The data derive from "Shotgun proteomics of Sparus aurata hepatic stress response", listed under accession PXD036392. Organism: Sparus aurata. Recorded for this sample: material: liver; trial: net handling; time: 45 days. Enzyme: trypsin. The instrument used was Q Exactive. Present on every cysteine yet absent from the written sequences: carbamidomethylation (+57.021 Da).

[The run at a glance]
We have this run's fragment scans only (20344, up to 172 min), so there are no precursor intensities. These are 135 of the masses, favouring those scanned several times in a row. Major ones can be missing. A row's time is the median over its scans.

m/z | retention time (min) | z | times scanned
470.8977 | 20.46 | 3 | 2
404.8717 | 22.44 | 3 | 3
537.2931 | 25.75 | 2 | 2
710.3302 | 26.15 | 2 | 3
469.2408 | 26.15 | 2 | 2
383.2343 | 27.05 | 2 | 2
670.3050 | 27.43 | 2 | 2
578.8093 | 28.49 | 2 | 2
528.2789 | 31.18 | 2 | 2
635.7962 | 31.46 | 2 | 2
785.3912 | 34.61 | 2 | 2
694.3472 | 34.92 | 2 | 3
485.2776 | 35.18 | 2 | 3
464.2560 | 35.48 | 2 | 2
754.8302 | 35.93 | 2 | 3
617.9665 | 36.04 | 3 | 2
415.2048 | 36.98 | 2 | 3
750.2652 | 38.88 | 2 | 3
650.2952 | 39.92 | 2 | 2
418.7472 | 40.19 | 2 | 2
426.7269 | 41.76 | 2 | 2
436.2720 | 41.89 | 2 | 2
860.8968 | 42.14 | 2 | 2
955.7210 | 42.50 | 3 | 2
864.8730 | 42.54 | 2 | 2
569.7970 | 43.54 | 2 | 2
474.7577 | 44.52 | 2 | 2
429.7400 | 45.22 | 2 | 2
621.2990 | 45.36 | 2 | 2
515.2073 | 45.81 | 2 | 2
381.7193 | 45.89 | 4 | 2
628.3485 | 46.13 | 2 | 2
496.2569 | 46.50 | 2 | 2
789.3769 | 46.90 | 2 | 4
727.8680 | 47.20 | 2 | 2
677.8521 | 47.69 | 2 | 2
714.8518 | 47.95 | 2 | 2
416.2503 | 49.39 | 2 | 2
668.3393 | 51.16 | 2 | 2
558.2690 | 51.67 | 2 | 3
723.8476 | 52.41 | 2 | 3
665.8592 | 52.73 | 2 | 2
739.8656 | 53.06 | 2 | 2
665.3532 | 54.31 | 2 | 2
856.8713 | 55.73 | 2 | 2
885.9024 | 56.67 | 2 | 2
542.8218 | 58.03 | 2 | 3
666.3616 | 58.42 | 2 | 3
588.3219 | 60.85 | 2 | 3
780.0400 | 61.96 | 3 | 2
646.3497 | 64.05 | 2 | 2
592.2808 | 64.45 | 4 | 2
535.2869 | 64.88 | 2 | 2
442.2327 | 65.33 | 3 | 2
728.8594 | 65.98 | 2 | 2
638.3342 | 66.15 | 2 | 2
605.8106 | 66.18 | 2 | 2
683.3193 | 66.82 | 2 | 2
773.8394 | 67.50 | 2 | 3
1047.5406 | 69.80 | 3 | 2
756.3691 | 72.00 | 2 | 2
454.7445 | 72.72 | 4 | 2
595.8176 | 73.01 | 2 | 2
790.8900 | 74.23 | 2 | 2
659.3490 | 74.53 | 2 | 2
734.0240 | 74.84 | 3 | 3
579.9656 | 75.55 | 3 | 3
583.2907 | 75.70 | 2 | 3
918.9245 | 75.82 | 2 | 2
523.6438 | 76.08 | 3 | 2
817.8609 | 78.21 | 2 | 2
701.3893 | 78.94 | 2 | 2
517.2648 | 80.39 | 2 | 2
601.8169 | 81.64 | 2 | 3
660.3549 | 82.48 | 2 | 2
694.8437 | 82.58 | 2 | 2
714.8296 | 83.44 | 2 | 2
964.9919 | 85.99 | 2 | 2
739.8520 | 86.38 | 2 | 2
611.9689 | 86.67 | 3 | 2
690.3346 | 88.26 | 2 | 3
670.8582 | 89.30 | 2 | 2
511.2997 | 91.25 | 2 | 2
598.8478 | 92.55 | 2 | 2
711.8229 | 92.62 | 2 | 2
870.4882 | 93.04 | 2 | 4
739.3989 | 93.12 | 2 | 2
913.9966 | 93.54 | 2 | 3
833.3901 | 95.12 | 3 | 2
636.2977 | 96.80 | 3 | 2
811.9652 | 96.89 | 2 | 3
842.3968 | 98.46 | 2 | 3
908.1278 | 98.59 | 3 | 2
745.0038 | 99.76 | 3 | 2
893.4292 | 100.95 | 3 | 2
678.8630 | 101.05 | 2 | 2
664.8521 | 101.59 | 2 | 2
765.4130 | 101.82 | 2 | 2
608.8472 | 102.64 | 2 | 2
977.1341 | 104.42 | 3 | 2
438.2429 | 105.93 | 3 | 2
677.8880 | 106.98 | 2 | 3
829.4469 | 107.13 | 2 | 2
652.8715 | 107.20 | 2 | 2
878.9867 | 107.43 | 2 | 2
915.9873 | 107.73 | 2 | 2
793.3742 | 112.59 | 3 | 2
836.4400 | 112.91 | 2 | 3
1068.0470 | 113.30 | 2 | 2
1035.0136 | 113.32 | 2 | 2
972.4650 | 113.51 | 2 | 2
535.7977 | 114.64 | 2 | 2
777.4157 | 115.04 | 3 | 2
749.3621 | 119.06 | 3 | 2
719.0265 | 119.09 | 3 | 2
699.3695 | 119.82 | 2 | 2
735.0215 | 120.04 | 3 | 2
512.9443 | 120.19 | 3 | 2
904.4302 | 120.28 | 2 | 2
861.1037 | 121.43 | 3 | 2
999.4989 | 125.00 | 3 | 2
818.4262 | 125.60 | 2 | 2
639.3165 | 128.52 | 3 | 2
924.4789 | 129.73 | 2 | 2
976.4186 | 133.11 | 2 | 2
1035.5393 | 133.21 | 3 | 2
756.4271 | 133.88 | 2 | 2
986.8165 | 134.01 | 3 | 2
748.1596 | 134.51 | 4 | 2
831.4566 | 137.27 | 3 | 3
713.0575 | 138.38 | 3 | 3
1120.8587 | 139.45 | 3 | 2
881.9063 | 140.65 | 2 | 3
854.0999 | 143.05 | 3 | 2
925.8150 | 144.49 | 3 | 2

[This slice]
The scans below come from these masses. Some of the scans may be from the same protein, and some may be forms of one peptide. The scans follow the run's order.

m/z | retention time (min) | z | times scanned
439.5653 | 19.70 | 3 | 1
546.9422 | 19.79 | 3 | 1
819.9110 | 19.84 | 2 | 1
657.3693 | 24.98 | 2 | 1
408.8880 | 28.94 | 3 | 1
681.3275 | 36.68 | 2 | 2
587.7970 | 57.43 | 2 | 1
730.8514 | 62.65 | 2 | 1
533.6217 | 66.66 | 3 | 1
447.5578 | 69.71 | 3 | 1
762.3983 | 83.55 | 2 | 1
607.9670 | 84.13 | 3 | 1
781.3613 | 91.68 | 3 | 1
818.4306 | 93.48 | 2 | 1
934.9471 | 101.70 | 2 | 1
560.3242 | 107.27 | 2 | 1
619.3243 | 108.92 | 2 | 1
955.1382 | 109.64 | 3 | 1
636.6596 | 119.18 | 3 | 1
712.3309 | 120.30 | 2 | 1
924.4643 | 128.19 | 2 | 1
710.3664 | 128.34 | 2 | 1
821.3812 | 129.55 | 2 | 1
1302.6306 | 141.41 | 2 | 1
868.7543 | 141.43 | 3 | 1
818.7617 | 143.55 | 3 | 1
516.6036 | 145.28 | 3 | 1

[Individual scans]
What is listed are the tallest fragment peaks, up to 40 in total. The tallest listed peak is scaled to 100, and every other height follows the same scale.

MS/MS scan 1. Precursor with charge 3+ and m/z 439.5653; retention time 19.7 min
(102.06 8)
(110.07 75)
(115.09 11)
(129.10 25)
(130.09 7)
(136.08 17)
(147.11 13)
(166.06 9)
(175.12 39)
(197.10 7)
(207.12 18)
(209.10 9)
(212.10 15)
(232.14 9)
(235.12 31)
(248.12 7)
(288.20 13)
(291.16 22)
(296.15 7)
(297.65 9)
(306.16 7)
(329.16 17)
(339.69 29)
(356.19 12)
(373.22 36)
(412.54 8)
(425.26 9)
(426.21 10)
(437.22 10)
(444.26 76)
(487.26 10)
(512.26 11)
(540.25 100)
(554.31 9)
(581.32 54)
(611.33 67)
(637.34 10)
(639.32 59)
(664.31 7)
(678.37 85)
ID: GRDPNVPHAPTR 0.99
From: Urocanate hydratase (UROC1, A0A671VXR9)
Peaks accounted for:
y1: 175.12
y3: 373.22
y4: 444.26
y5: 581.32
y5^2: 291.16
y6: 678.37
y6^2: 339.69
b3: 329.16
b4: 426.21
b5: 540.25
b6: 639.32
b8^2: 437.22
y3-NH3: 356.19
b2-NH3: 197.10
b10-H2O^2: 512.26
a6: 611.33
int. PH-CO: 207.12
int. HA: 209.10
int. PN: 212.10
int. PH: 235.12
int. PHA: 306.16
Imm-H: 110.07

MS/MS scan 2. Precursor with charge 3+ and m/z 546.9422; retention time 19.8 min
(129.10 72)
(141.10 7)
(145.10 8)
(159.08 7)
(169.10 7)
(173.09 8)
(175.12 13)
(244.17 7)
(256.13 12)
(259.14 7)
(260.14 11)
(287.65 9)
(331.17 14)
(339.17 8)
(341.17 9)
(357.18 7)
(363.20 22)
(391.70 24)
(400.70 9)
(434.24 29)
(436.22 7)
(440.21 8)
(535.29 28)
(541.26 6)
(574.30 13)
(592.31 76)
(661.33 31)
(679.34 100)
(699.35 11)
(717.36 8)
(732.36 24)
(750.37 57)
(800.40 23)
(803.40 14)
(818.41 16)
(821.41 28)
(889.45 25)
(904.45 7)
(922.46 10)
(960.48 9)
ID: KMPASTTTAASGTATSR 0.99
From: Eukaryotic translation initiation factor 3 subunit L (EIF3L, A0A671XI04)
Peaks accounted for:
y1: 175.12
y3: 363.20
y4: 434.24
y5: 535.29
y6: 592.31
y7: 679.34
y8: 750.37
y9: 821.41
y10: 922.46
b2: 260.14
b7: 717.36
b8: 818.41
b9: 889.45
b10: 960.48
y5-H2O^2: 259.14
y6-H2O: 574.30
y6-H2O^2: 287.65
y7-H2O: 661.33
y7-H2O^2: 331.17
y8-H2O: 732.36
y9-H2O: 803.40
y10-H2O: 904.45
b7-H2O: 699.35
b8-H2O: 800.40
b8-H2O^2: 400.70
b9-H2O^2: 436.22
parent-NH3^3: 541.26
int. PA-CO: 141.10
int. TA-CO: 145.10
int. AS: 159.08
int. PA: 169.10
int. TA: 173.09
int. PAS: 256.13
int. PAST: 357.18

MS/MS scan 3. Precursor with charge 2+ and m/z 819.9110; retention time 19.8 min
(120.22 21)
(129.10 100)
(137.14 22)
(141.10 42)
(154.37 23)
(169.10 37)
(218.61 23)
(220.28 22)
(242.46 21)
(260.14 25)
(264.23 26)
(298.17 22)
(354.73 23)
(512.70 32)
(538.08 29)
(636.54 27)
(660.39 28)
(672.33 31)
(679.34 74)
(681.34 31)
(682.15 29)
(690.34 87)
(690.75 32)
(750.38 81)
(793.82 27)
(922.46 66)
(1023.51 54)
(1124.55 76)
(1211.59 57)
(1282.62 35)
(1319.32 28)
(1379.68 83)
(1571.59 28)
The same neutral mass as scan 2, in a different charge state and at about the same time. The peaks in common include that scan's b2, y7, y8 and y10.
ID: KMPASTTTAASGTATSR 0.99
From: Eukaryotic translation initiation factor 3 subunit L (EIF3L, A0A671XI04)
Peaks accounted for:
y7: 679.34
y8: 750.38
y10: 922.46
y11: 1023.51
y12: 1124.55
y13: 1211.59
y14: 1282.62
y15: 1379.68
y15^2: 690.34
b2: 260.14
y15-H2O^2: 681.34
int. PA-CO: 141.10
int. PA: 169.10

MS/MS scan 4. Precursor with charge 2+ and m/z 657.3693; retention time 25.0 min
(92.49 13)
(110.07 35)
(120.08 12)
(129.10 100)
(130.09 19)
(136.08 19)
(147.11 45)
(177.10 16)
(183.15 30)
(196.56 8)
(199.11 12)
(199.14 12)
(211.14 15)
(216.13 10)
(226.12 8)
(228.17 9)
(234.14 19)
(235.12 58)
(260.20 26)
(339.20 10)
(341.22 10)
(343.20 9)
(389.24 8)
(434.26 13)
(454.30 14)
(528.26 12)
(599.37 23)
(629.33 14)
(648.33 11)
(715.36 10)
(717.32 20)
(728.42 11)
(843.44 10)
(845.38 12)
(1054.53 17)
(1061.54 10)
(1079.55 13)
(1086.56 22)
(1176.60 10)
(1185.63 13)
ID: KVDKDEPLELK 0.99
From: Cytochrome P450 3A (LOC115579252, A0A671TVE8)
Peaks accounted for:
y1: 147.11
y2: 260.20
y3: 389.24
y5: 599.37
y6: 728.42
y7: 843.44
y9: 1086.56
y10: 1185.63
b2: 228.17
b3: 343.20
b6: 715.36
b9: 1054.53
y1-H2O: 129.10
y1-NH3: 130.09
b2-NH3: 211.14

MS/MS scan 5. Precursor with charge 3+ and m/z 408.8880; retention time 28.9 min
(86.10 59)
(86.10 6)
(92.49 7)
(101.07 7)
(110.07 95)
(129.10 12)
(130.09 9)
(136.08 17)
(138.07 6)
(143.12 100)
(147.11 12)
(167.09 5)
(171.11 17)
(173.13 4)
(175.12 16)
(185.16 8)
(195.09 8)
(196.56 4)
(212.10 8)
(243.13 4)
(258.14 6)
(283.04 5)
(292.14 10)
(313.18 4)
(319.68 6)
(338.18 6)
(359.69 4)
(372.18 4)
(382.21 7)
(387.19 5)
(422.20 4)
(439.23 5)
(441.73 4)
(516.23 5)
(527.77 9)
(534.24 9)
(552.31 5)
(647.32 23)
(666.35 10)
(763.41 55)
ID: AVPGHPNITYR 0.99
From: Zgc:162396 (zgc:162396, A0A671VYS5)
Peaks accounted for:
y1: 175.12
y2: 338.18
y3: 439.23
y4: 552.31
y5: 666.35
y6: 763.41
y6^2: 382.21
y9^2: 527.77
b2: 171.11
y3-NH3: 422.20
y7-H2O^2: 441.73
a2: 143.12
int. GH-CO: 167.09
int. GH: 195.09
int. PN: 212.10
int. PGH: 292.14
Imm-L/I: 86.10
Imm-H: 110.07
Imm-Y: 136.08

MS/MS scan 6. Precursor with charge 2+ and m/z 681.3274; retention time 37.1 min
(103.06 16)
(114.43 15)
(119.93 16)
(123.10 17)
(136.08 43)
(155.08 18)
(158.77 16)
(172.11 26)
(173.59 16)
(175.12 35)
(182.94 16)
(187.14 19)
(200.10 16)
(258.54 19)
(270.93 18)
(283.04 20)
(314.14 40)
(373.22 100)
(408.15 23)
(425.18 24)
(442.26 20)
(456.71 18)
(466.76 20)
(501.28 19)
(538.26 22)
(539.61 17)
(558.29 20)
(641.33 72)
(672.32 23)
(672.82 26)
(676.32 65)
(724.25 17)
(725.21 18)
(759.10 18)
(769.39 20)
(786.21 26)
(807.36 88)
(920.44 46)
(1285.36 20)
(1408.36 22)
ID: QANQLMSTDPTR 0.99
From: Urocanate hydratase (UROC1, A0A671VXR9)
Peaks accounted for:
y1: 175.12
y3: 373.22
y6: 676.32
y7: 807.36
y8: 920.44
b2: 200.10
b3: 314.14
b4-NH3: 425.18
b5-NH3: 538.26
a2: 172.11
parent-H2O^2: 672.32
parent-H2O^2 isotope: 672.82

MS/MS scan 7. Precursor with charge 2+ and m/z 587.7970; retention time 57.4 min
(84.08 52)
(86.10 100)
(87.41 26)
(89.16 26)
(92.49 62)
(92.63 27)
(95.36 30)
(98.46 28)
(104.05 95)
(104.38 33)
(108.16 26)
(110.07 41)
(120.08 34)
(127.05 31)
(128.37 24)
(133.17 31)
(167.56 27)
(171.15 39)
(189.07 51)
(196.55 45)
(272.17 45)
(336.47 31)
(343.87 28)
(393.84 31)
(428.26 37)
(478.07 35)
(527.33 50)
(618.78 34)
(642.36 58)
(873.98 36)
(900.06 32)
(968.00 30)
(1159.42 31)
ID: MGGSSLDVGVPR 0.90
From: Far upstream element (FUSE) binding protein 3 (FUBP3, A0A671YS72)
Peaks accounted for:
y2: 272.17
y4: 428.26
y5: 527.33
y6: 642.36
b2: 189.07
Imm-L/I: 86.10
Imm-M: 104.05

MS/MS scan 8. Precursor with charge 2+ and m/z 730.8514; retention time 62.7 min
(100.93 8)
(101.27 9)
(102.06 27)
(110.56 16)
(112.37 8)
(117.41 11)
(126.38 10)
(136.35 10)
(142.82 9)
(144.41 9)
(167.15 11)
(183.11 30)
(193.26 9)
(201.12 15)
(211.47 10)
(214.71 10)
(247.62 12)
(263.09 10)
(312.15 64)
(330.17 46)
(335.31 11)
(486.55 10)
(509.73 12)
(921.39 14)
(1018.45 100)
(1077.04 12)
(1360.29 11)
ID: LSEIPSDLSDCPK 0.90
From: Leucine rich repeat containing 47 (LRRC47, A0A671U3E4)
Peaks accounted for:
y8: 921.39
y9: 1018.45
y9^2: 509.73
b2: 201.12
b3: 330.17
b2-H2O: 183.11
b3-H2O: 312.15
Imm-E: 102.06

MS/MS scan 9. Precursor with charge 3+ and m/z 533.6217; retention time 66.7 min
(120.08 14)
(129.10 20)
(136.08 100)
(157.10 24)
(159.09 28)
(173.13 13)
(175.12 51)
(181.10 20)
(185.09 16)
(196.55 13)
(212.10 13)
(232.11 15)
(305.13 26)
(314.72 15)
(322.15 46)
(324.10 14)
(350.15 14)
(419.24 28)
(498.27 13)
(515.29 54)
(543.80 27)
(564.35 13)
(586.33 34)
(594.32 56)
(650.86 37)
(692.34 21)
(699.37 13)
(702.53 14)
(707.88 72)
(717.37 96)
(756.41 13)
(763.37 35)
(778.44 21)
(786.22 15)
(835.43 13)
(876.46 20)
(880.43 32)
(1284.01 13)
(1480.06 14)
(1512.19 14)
ID: SPNLTAEEERLALR 0.99
From: Urocanate hydratase (UROC1, A0A671VXR9)
Peaks accounted for:
y1: 175.12
y5^2: 314.72
y9^2: 543.80
y10^2: 594.32
y11^2: 650.86
y12^2: 707.88
y13^2: 756.41
b2: 185.09
y12-NH3^2: 699.37
a2: 157.10

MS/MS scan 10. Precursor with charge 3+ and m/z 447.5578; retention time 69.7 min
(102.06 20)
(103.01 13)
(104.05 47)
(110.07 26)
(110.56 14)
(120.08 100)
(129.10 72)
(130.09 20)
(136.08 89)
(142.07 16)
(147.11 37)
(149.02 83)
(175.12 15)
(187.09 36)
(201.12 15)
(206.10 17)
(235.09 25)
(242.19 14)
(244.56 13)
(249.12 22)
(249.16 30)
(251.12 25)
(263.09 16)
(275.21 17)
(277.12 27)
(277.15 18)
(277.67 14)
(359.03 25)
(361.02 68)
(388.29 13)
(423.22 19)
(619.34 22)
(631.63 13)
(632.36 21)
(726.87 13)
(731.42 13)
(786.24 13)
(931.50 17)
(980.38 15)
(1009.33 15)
ID: MMFEAVEDIKK 0.99
From: AU RNA binding protein/enoyl-CoA hydratase (AUH, A0A671Y2S1)
Peaks accounted for:
y1: 147.11
y2: 275.21
y3: 388.29
y5: 632.36
y6: 731.42
y8: 931.50
b2: 263.09
y1-H2O: 129.10
y1-NH3: 130.09
a2: 235.09
Imm-E: 102.06
Imm-M: 104.05
Imm-F: 120.08

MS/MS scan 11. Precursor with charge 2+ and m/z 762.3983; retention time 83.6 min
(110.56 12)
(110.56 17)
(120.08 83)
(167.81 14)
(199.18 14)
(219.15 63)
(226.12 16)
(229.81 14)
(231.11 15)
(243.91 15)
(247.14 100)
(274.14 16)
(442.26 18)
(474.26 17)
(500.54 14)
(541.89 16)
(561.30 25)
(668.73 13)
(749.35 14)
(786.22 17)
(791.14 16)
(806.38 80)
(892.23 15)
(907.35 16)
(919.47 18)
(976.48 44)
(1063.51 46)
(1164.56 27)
ID: VFLTSGLGGMSGAQAK 0.99
From: Urocanate hydratase (UROC1, A0A671VXR9)
Peaks accounted for:
y5: 474.26
y6: 561.30
y8: 749.35
y9: 806.38
y10: 919.47
y11: 976.48
y12: 1063.51
y13: 1164.56
b2: 247.14
a2: 219.15
Imm-F: 120.08

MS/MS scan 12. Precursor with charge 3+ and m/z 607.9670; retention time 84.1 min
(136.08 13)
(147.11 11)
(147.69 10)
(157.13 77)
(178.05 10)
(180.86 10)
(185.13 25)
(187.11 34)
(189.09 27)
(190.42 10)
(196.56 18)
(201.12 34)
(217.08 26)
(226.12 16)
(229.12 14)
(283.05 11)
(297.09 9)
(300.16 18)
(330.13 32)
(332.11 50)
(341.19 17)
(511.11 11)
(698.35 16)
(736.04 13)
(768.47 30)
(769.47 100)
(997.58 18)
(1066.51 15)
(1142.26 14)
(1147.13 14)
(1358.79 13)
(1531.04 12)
ID: AIDVDIEGPDVDIEGHK 0.90
From: AHNAK nucleoprotein (AHNAK, A0A671VWS5)
Peaks accounted for:
y1: 147.11
y3: 341.19
y6: 698.35
y10: 1066.51
b2: 185.13
b3: 300.16
a2: 157.13
int. DVD: 330.13

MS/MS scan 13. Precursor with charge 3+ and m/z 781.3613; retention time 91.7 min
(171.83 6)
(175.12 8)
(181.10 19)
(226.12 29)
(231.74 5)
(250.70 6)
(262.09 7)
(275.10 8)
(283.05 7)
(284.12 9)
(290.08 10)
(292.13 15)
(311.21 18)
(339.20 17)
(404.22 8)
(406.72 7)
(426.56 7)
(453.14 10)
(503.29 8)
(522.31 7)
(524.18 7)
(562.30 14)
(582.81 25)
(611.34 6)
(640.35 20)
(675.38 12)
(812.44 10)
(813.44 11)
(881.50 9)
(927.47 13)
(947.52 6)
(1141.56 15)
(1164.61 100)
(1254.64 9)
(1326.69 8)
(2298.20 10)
ID: YQTSFCEYVPGEIQHVTQR 0.90
From: ATP-dependent 6-phosphofructokinase (PFKL, A0A671Z490)
Peaks accounted for:
y1: 175.12
y3: 404.22
y4: 503.29
y5: 640.35
y7: 881.50
y10: 1164.61
y10^2: 582.81
b2: 292.13
b2-NH3: 275.10
int. CE-CO: 262.09
int. PGE: 284.12
int. CE: 290.08
int. CEY: 453.14
int. SFCE: 524.18

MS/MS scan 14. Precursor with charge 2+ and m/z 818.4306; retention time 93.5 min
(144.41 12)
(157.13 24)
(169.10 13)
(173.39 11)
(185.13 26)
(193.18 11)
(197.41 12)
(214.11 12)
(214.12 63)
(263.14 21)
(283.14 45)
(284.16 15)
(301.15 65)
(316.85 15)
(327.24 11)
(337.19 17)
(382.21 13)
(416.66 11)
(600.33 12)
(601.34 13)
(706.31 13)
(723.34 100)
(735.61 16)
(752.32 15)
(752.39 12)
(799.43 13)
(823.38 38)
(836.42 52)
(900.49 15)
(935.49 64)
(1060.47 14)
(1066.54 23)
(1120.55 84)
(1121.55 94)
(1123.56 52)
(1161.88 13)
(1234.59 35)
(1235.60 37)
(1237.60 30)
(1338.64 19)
ID: AIITNGMVIPNYSSR 0.99
From: Urocanate hydratase (UROC1, A0A671VXR9)
Peaks accounted for:
y6: 723.34
y7: 836.42
y8: 935.49
y9: 1066.54
y10: 1123.56
y11: 1237.60
y12: 1338.64
b2: 185.13
y6-NH3: 706.31
a2: 157.13
Probably co-isolated: VNSVNPTVVMTEMGR, 2+, precursor 817.41. Ions: b2 214.12, b3 301.15, y7 823.38, y10 1120.55, y11 1234.59

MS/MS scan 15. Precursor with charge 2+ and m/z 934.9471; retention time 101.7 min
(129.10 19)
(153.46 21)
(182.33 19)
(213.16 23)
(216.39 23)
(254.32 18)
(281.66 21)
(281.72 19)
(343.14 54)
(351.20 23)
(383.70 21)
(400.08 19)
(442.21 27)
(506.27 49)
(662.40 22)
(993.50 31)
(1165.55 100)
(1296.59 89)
ID: VLCSIMGDTSLGEPYAR 0.90
From: Serine protease 59, putative (prss59, A0A671XAI2)
Peaks accounted for:
y4: 506.27
y9: 993.50
y11: 1165.55
y12: 1296.59
b2: 213.16
b4-H2O: 442.21

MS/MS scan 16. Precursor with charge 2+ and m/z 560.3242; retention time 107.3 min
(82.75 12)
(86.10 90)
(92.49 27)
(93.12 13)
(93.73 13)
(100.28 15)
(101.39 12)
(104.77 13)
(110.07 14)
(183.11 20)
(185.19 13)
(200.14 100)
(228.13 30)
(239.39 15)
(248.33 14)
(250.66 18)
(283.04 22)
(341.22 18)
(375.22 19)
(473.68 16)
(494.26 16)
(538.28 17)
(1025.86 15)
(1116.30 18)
ID: NIILQYLDK 0.99
From: Zgc:162396 (zgc:162396, A0A671VYS5)
Peaks accounted for:
y3: 375.22
y4: 538.28
b2: 228.13
b3: 341.22
a2: 200.14
Imm-L/I: 86.10

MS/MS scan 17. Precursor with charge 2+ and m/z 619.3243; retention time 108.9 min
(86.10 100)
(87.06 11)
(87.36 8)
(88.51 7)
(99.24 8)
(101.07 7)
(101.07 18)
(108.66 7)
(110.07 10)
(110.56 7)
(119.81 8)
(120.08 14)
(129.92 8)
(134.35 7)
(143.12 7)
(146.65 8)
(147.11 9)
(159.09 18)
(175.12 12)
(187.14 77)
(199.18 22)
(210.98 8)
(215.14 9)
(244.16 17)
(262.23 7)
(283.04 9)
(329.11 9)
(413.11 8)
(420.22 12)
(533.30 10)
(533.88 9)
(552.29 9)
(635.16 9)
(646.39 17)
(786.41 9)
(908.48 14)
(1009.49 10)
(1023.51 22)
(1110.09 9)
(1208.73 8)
ID: TLDDFLLSSAR 0.99
From: PRA1 family protein (PRAF2, A0A671TXY2)
Peaks accounted for:
y1: 175.12
y4: 420.22
y5: 533.30
y6: 646.39
y8: 908.48
y9: 1023.51
b2: 215.14
a2: 187.14
Imm-L/I: 86.10
Imm-F: 120.08

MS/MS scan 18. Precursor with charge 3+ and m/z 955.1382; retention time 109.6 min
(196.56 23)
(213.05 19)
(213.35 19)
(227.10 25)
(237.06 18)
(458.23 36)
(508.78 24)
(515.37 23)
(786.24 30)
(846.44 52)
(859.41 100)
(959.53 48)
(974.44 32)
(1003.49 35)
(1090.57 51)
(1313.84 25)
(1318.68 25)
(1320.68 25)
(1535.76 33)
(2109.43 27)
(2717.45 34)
ID: SRVDFLQLMIDSQNNKDPSGVEQDK 0.90
From: Cytochrome P450 3A (LOC115579252, A0A671TVE8)
Peaks accounted for:
y8: 859.41
y9: 974.44
b4: 458.23
b7: 846.44
b8: 959.53
b9: 1090.57
b11: 1318.68

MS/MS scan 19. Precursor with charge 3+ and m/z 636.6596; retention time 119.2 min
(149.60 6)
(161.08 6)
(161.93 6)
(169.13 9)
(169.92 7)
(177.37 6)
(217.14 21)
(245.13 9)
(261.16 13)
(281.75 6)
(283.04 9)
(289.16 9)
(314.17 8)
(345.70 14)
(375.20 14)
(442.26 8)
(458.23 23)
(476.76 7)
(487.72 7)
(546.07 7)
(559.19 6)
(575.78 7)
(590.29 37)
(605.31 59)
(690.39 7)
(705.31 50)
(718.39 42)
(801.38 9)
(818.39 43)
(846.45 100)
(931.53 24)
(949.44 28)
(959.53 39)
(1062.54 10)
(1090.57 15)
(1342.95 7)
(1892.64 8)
Against scan 18, the neutral mass is about 955.44 Da lighter. The peaks in common include that scan's b4, b7, b8 and b9.
ID: SRVDFLQLMIDSQNNK 0.99
From: Cytochrome P450 3A (LOC115579252, A0A671TVE8)
Peaks accounted for:
y2: 261.16
y3: 375.20
y5: 590.29
y6: 705.31
y7: 818.39
y8: 949.44
b4: 458.23
b5: 605.31
b6: 718.39
b7: 846.45
b8: 959.53
b9: 1090.57
y7-NH3: 801.38
a6: 690.39
a8: 931.53
int. LM-CO: 217.14
int. LM: 245.13

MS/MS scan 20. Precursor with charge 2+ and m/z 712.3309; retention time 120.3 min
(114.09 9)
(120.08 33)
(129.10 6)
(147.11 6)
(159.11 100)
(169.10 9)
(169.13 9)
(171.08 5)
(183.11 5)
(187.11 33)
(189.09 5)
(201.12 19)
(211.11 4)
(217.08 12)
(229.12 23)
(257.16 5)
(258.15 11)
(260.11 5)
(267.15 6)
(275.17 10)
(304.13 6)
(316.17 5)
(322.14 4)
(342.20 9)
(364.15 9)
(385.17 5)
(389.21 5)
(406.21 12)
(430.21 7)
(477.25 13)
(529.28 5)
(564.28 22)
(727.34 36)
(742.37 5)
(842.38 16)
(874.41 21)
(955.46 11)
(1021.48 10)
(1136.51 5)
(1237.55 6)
ID: SVTDFFYSAMQK 0.99
From: Cytochrome P450 3A (LOC115579252, A0A671TVE8)
Peaks accounted for:
y1: 147.11
y2: 275.17
y3: 406.21
y4: 477.25
y5: 564.28
y6: 727.34
y7: 874.41
y8: 1021.48
y9: 1136.51
y10: 1237.55
b2: 187.11
y1-H2O: 129.10
y2-H2O: 257.16
y2-NH3: 258.15
b2-H2O: 169.10
b4-H2O: 385.17
b7-H2O: 842.38
a2: 159.11
int. VT-H2O: 183.11
int. TD-CO: 189.09
int. VT: 201.12
int. TD: 217.08
int. MQ: 260.11
int. YSA-H2O: 304.13
int. YSA: 322.14
int. TDF: 364.15
Imm-F: 120.08

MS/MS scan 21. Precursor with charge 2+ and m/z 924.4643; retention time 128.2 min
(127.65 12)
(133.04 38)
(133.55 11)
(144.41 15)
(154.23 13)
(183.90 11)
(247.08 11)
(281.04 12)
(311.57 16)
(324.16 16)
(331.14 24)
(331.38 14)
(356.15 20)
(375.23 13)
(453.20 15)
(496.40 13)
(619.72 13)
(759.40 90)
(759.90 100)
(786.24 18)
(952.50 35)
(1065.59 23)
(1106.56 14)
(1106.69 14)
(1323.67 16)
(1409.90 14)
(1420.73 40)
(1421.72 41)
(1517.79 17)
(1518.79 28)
ID: IGCPPEEITFLTDVTR 0.90
From: Enolase-phosphatase E1 (ENOPH1, A0A671WKJ3)
Peaks accounted for:
y3: 375.23
y8: 952.50
y9: 1065.59
y11: 1323.67
y12: 1420.73
y13: 1517.79
y13^2: 759.40
b3: 331.14
int. PPE: 324.16
int. PEE: 356.15
int. PPEE: 453.20
Imm-C(cam): 133.04
y13^2 isotope: 759.90
y12 isotope: 1421.72
y13 isotope: 1518.79

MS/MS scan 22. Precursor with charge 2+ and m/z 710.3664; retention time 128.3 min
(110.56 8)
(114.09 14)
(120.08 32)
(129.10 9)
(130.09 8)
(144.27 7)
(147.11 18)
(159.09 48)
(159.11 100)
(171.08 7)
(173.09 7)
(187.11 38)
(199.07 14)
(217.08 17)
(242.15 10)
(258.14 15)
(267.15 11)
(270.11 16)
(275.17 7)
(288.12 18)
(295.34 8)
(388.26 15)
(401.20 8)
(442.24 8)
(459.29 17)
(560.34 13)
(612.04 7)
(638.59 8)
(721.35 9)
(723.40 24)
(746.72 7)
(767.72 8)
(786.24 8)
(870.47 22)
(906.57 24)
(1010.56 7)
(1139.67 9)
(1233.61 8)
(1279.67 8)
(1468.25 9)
ID: SVTDFFYTALQK 0.90
From: a variant or close relative of Cytochrome P450 3A (LOC115579252, A0A671TVE8)
Peaks accounted for:
y1: 147.11
y2: 275.17
y3: 388.26
y4: 459.29
y5: 560.34
y6: 723.40
y7: 870.47
y10: 1233.61
b2: 187.11
y1-H2O: 129.10
y1-NH3: 130.09
y2-NH3: 258.14
a2: 159.11
int. TA: 173.09
int. TD-H2O: 199.07
int. TD: 217.08
int. LQ: 242.15
Imm-F: 120.08

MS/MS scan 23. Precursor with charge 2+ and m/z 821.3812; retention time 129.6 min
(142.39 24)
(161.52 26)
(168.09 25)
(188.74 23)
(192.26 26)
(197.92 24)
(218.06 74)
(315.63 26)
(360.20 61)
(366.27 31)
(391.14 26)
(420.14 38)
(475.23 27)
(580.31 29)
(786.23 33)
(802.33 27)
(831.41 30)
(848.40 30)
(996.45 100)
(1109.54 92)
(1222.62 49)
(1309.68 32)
ID: GCMALLCFTLDNAR 0.90
From: Zgc:162396 (zgc:162396, A0A671VYS5)
Peaks accounted for:
y3: 360.20
y4: 475.23
y8: 996.45
y9: 1109.54
y10: 1222.62
b2: 218.06
b4: 420.14

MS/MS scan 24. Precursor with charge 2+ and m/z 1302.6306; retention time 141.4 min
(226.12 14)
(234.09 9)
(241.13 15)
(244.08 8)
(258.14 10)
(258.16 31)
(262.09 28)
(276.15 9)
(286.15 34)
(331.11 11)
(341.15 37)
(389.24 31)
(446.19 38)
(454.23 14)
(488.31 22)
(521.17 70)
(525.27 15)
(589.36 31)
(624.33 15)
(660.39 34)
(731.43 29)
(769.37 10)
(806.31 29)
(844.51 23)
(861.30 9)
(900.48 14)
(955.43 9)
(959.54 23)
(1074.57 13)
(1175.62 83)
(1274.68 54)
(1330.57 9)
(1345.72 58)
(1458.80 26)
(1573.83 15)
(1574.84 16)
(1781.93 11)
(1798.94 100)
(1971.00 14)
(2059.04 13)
ID: WVCTSGDPQDLAVTDDIAATVLEK 0.99
From: Urocanate hydratase (UROC1, A0A671VXR9)
Peaks accounted for:
y2: 276.15
y3: 389.24
y4: 488.31
y5: 589.36
y6: 660.39
y7: 731.43
y8: 844.51
y9: 959.54
y10: 1074.57
y11: 1175.62
y12: 1274.68
y13: 1345.72
y14: 1458.80
y15: 1573.83
y17: 1798.94
y19: 1971.00
b2: 286.15
b3: 446.19
b7: 806.31
b12: 1330.57
y2-H2O: 258.14
y17-NH3: 1781.93
a2: 258.16
int. PQ: 226.12
int. CT-CO: 234.09
int. CT-H2O: 244.08
int. CT: 262.09
int. DPQ: 341.15
int. PQDL: 454.23
int. PQDLA: 525.27
int. PQDLAV: 624.33
y15 isotope: 1574.84

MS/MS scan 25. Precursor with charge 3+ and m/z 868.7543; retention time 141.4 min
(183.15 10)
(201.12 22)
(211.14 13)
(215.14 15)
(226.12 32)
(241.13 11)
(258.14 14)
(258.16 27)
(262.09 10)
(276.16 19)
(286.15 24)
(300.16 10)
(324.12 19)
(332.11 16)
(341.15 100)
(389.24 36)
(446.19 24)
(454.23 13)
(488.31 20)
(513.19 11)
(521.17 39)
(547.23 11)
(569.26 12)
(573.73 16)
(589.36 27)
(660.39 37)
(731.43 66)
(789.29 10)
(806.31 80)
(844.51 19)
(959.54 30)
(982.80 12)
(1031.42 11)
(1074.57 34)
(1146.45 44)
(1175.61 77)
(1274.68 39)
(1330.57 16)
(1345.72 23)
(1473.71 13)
Same neutral mass as scan 24, in a different charge state and at about the same time. The peaks in common include scan 24's y6, y7, y8, y9, y10, y11, y12 and y13.
ID: WVCTSGDPQDLAVTDDIAATVLEK 0.99
From: Urocanate hydratase (UROC1, A0A671VXR9)
Peaks accounted for:
y2: 276.16
y3: 389.24
y4: 488.31
y5: 589.36
y6: 660.39
y7: 731.43
y8: 844.51
y9: 959.54
y10: 1074.57
y11: 1175.61
y12: 1274.68
y13: 1345.72
b2: 286.15
b3: 446.19
b4: 547.23
b7: 806.31
b9: 1031.42
b10: 1146.45
b12: 1330.57
y2-H2O: 258.14
a2: 258.16
int. VT: 201.12
int. PQ: 226.12
int. CT: 262.09
int. DLA: 300.16
int. TDD: 332.11
int. DPQ: 341.15
int. PQDL: 454.23

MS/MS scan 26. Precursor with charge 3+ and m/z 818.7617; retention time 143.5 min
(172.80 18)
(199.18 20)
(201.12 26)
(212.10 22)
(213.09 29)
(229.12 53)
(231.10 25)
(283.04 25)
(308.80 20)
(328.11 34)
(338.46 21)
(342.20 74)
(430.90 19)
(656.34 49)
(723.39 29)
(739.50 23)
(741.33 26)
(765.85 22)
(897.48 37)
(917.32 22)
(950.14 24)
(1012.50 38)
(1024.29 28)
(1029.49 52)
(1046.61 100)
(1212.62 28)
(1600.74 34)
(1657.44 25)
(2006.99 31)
ID: LDLLSTLVASDNSIDQLSGDIHK 0.90
From: Leucine rich repeat containing 47 (LRRC47, A0A671U3E4)
Peaks accounted for:
y6: 656.34
y8: 897.48
y9: 1012.50
y11: 1212.62
b2: 229.12
b3: 342.20
a2: 201.12

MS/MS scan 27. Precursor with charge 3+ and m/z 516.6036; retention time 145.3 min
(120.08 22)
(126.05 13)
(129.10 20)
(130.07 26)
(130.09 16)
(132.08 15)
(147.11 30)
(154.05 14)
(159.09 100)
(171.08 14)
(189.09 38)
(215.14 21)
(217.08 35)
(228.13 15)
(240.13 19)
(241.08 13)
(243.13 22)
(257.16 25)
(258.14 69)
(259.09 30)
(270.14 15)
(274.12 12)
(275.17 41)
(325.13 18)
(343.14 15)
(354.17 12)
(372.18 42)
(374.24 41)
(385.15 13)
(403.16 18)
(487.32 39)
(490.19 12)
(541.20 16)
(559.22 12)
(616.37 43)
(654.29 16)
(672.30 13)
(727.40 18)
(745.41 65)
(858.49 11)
ID: SEWSSLLEELVQK 0.99
From: ATP-dependent 6-phosphofructokinase (PFKL, A0A671Z490)
Peaks accounted for:
y1: 147.11
y2: 275.17
y3: 374.24
y4: 487.32
y5: 616.37
y6: 745.41
y7: 858.49
b2: 217.08
b3: 403.16
b4: 490.19
y1-H2O: 129.10
y1-NH3: 130.09
y2-H2O: 257.16
y2-NH3: 258.14
y6-H2O: 727.40
b3-H2O: 385.15
b5-H2O: 559.22
b6-H2O: 672.30
a2: 189.09
int. LE-CO: 215.14
int. VQ: 228.13
int. EE-H2O: 241.08
int. LE: 243.13
int. EE: 259.09
int. WS: 274.12
int. LEE-H2O: 354.17
int. LEE: 372.18
Imm-W: 159.09

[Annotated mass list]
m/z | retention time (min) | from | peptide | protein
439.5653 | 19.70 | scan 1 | GRDPNVPHAPTR | UROC1
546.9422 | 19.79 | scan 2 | KMPASTTTAASGTATSR | EIF3L
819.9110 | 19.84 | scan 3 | KMPASTTTAASGTATSR | EIF3L
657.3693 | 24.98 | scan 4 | KVDKDEPLELK | Cytochrome P450 3A (A0A671TVE8)
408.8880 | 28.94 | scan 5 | AVPGHPNITYR | Zgc:162396 (A0A671VYS5)
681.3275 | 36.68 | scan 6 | QANQLMSTDPTR | UROC1
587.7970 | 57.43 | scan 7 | MGGSSLDVGVPR | FUBP3
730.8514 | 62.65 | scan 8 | LSEIPSDLSDCPK | LRRC47
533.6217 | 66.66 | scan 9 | SPNLTAEEERLALR | UROC1
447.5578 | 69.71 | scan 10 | MMFEAVEDIKK | AUH
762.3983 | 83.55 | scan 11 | VFLTSGLGGMSGAQAK | UROC1
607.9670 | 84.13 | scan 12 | AIDVDIEGPDVDIEGHK | AHNAK
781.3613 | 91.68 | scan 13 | YQTSFCEYVPGEIQHVTQR | PFKL
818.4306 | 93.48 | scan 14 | AIITNGMVIPNYSSR | UROC1
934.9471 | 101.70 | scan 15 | VLCSIMGDTSLGEPYAR | prss59
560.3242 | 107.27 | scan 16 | NIILQYLDK | Zgc:162396 (A0A671VYS5)
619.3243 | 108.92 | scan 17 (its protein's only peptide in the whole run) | TLDDFLLSSAR | PRAF2 (rests on one peptide)
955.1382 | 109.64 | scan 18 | SRVDFLQLMIDSQNNKDPSGVEQDK | Cytochrome P450 3A (A0A671TVE8)
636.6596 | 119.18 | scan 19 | SRVDFLQLMIDSQNNK | Cytochrome P450 3A (A0A671TVE8)
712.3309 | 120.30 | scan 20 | SVTDFFYSAMQK | Cytochrome P450 3A (A0A671TVE8)
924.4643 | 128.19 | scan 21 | IGCPPEEITFLTDVTR | ENOPH1
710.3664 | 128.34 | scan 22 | SVTDFFYTALQK | a variant or close relative of Cytochrome P450 3A (A0A671TVE8)
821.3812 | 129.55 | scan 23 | GCMALLCFTLDNAR | Zgc:162396 (A0A671VYS5)
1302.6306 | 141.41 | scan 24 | WVCTSGDPQDLAVTDDIAATVLEK | UROC1
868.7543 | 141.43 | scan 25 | WVCTSGDPQDLAVTDDIAATVLEK | UROC1
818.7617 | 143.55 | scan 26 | LDLLSTLVASDNSIDQLSGDIHK | LRRC47
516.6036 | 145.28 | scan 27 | SEWSSLLEELVQK | PFKL

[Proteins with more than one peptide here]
- Scans 1, 6, 9, 11, 14, 24 and 25: 6 peptides of Urocanate hydratase (UROC1, A0A671VXR9). These scans cover residues 21-46, 174-188, 243-258, 379-390 and 467-490 of its 691 residues.
- Scans 4, 18, 19, 20 and 22: 5 peptides of Cytochrome P450 3A (LOC115579252, A0A671TVE8) or of its close relatives.
- Scans 5, 16 and 23: 3 peptides of Zgc:162396 (zgc:162396, A0A671VYS5). These scans cover residues 28-36, 81-91 and 134-147 of its 272 residues.
- Scans 8 and 26: 2 peptides of Leucine rich repeat containing 47 (LRRC47, A0A671U3E4). These scans cover residues 168-190 and 204-216 of its 560 residues.
- Scans 13 and 27: 2 peptides of ATP-dependent 6-phosphofructokinase (PFKL, A0A671Z490). These scans cover residues 136-148 and 756-774 of its 782 residues.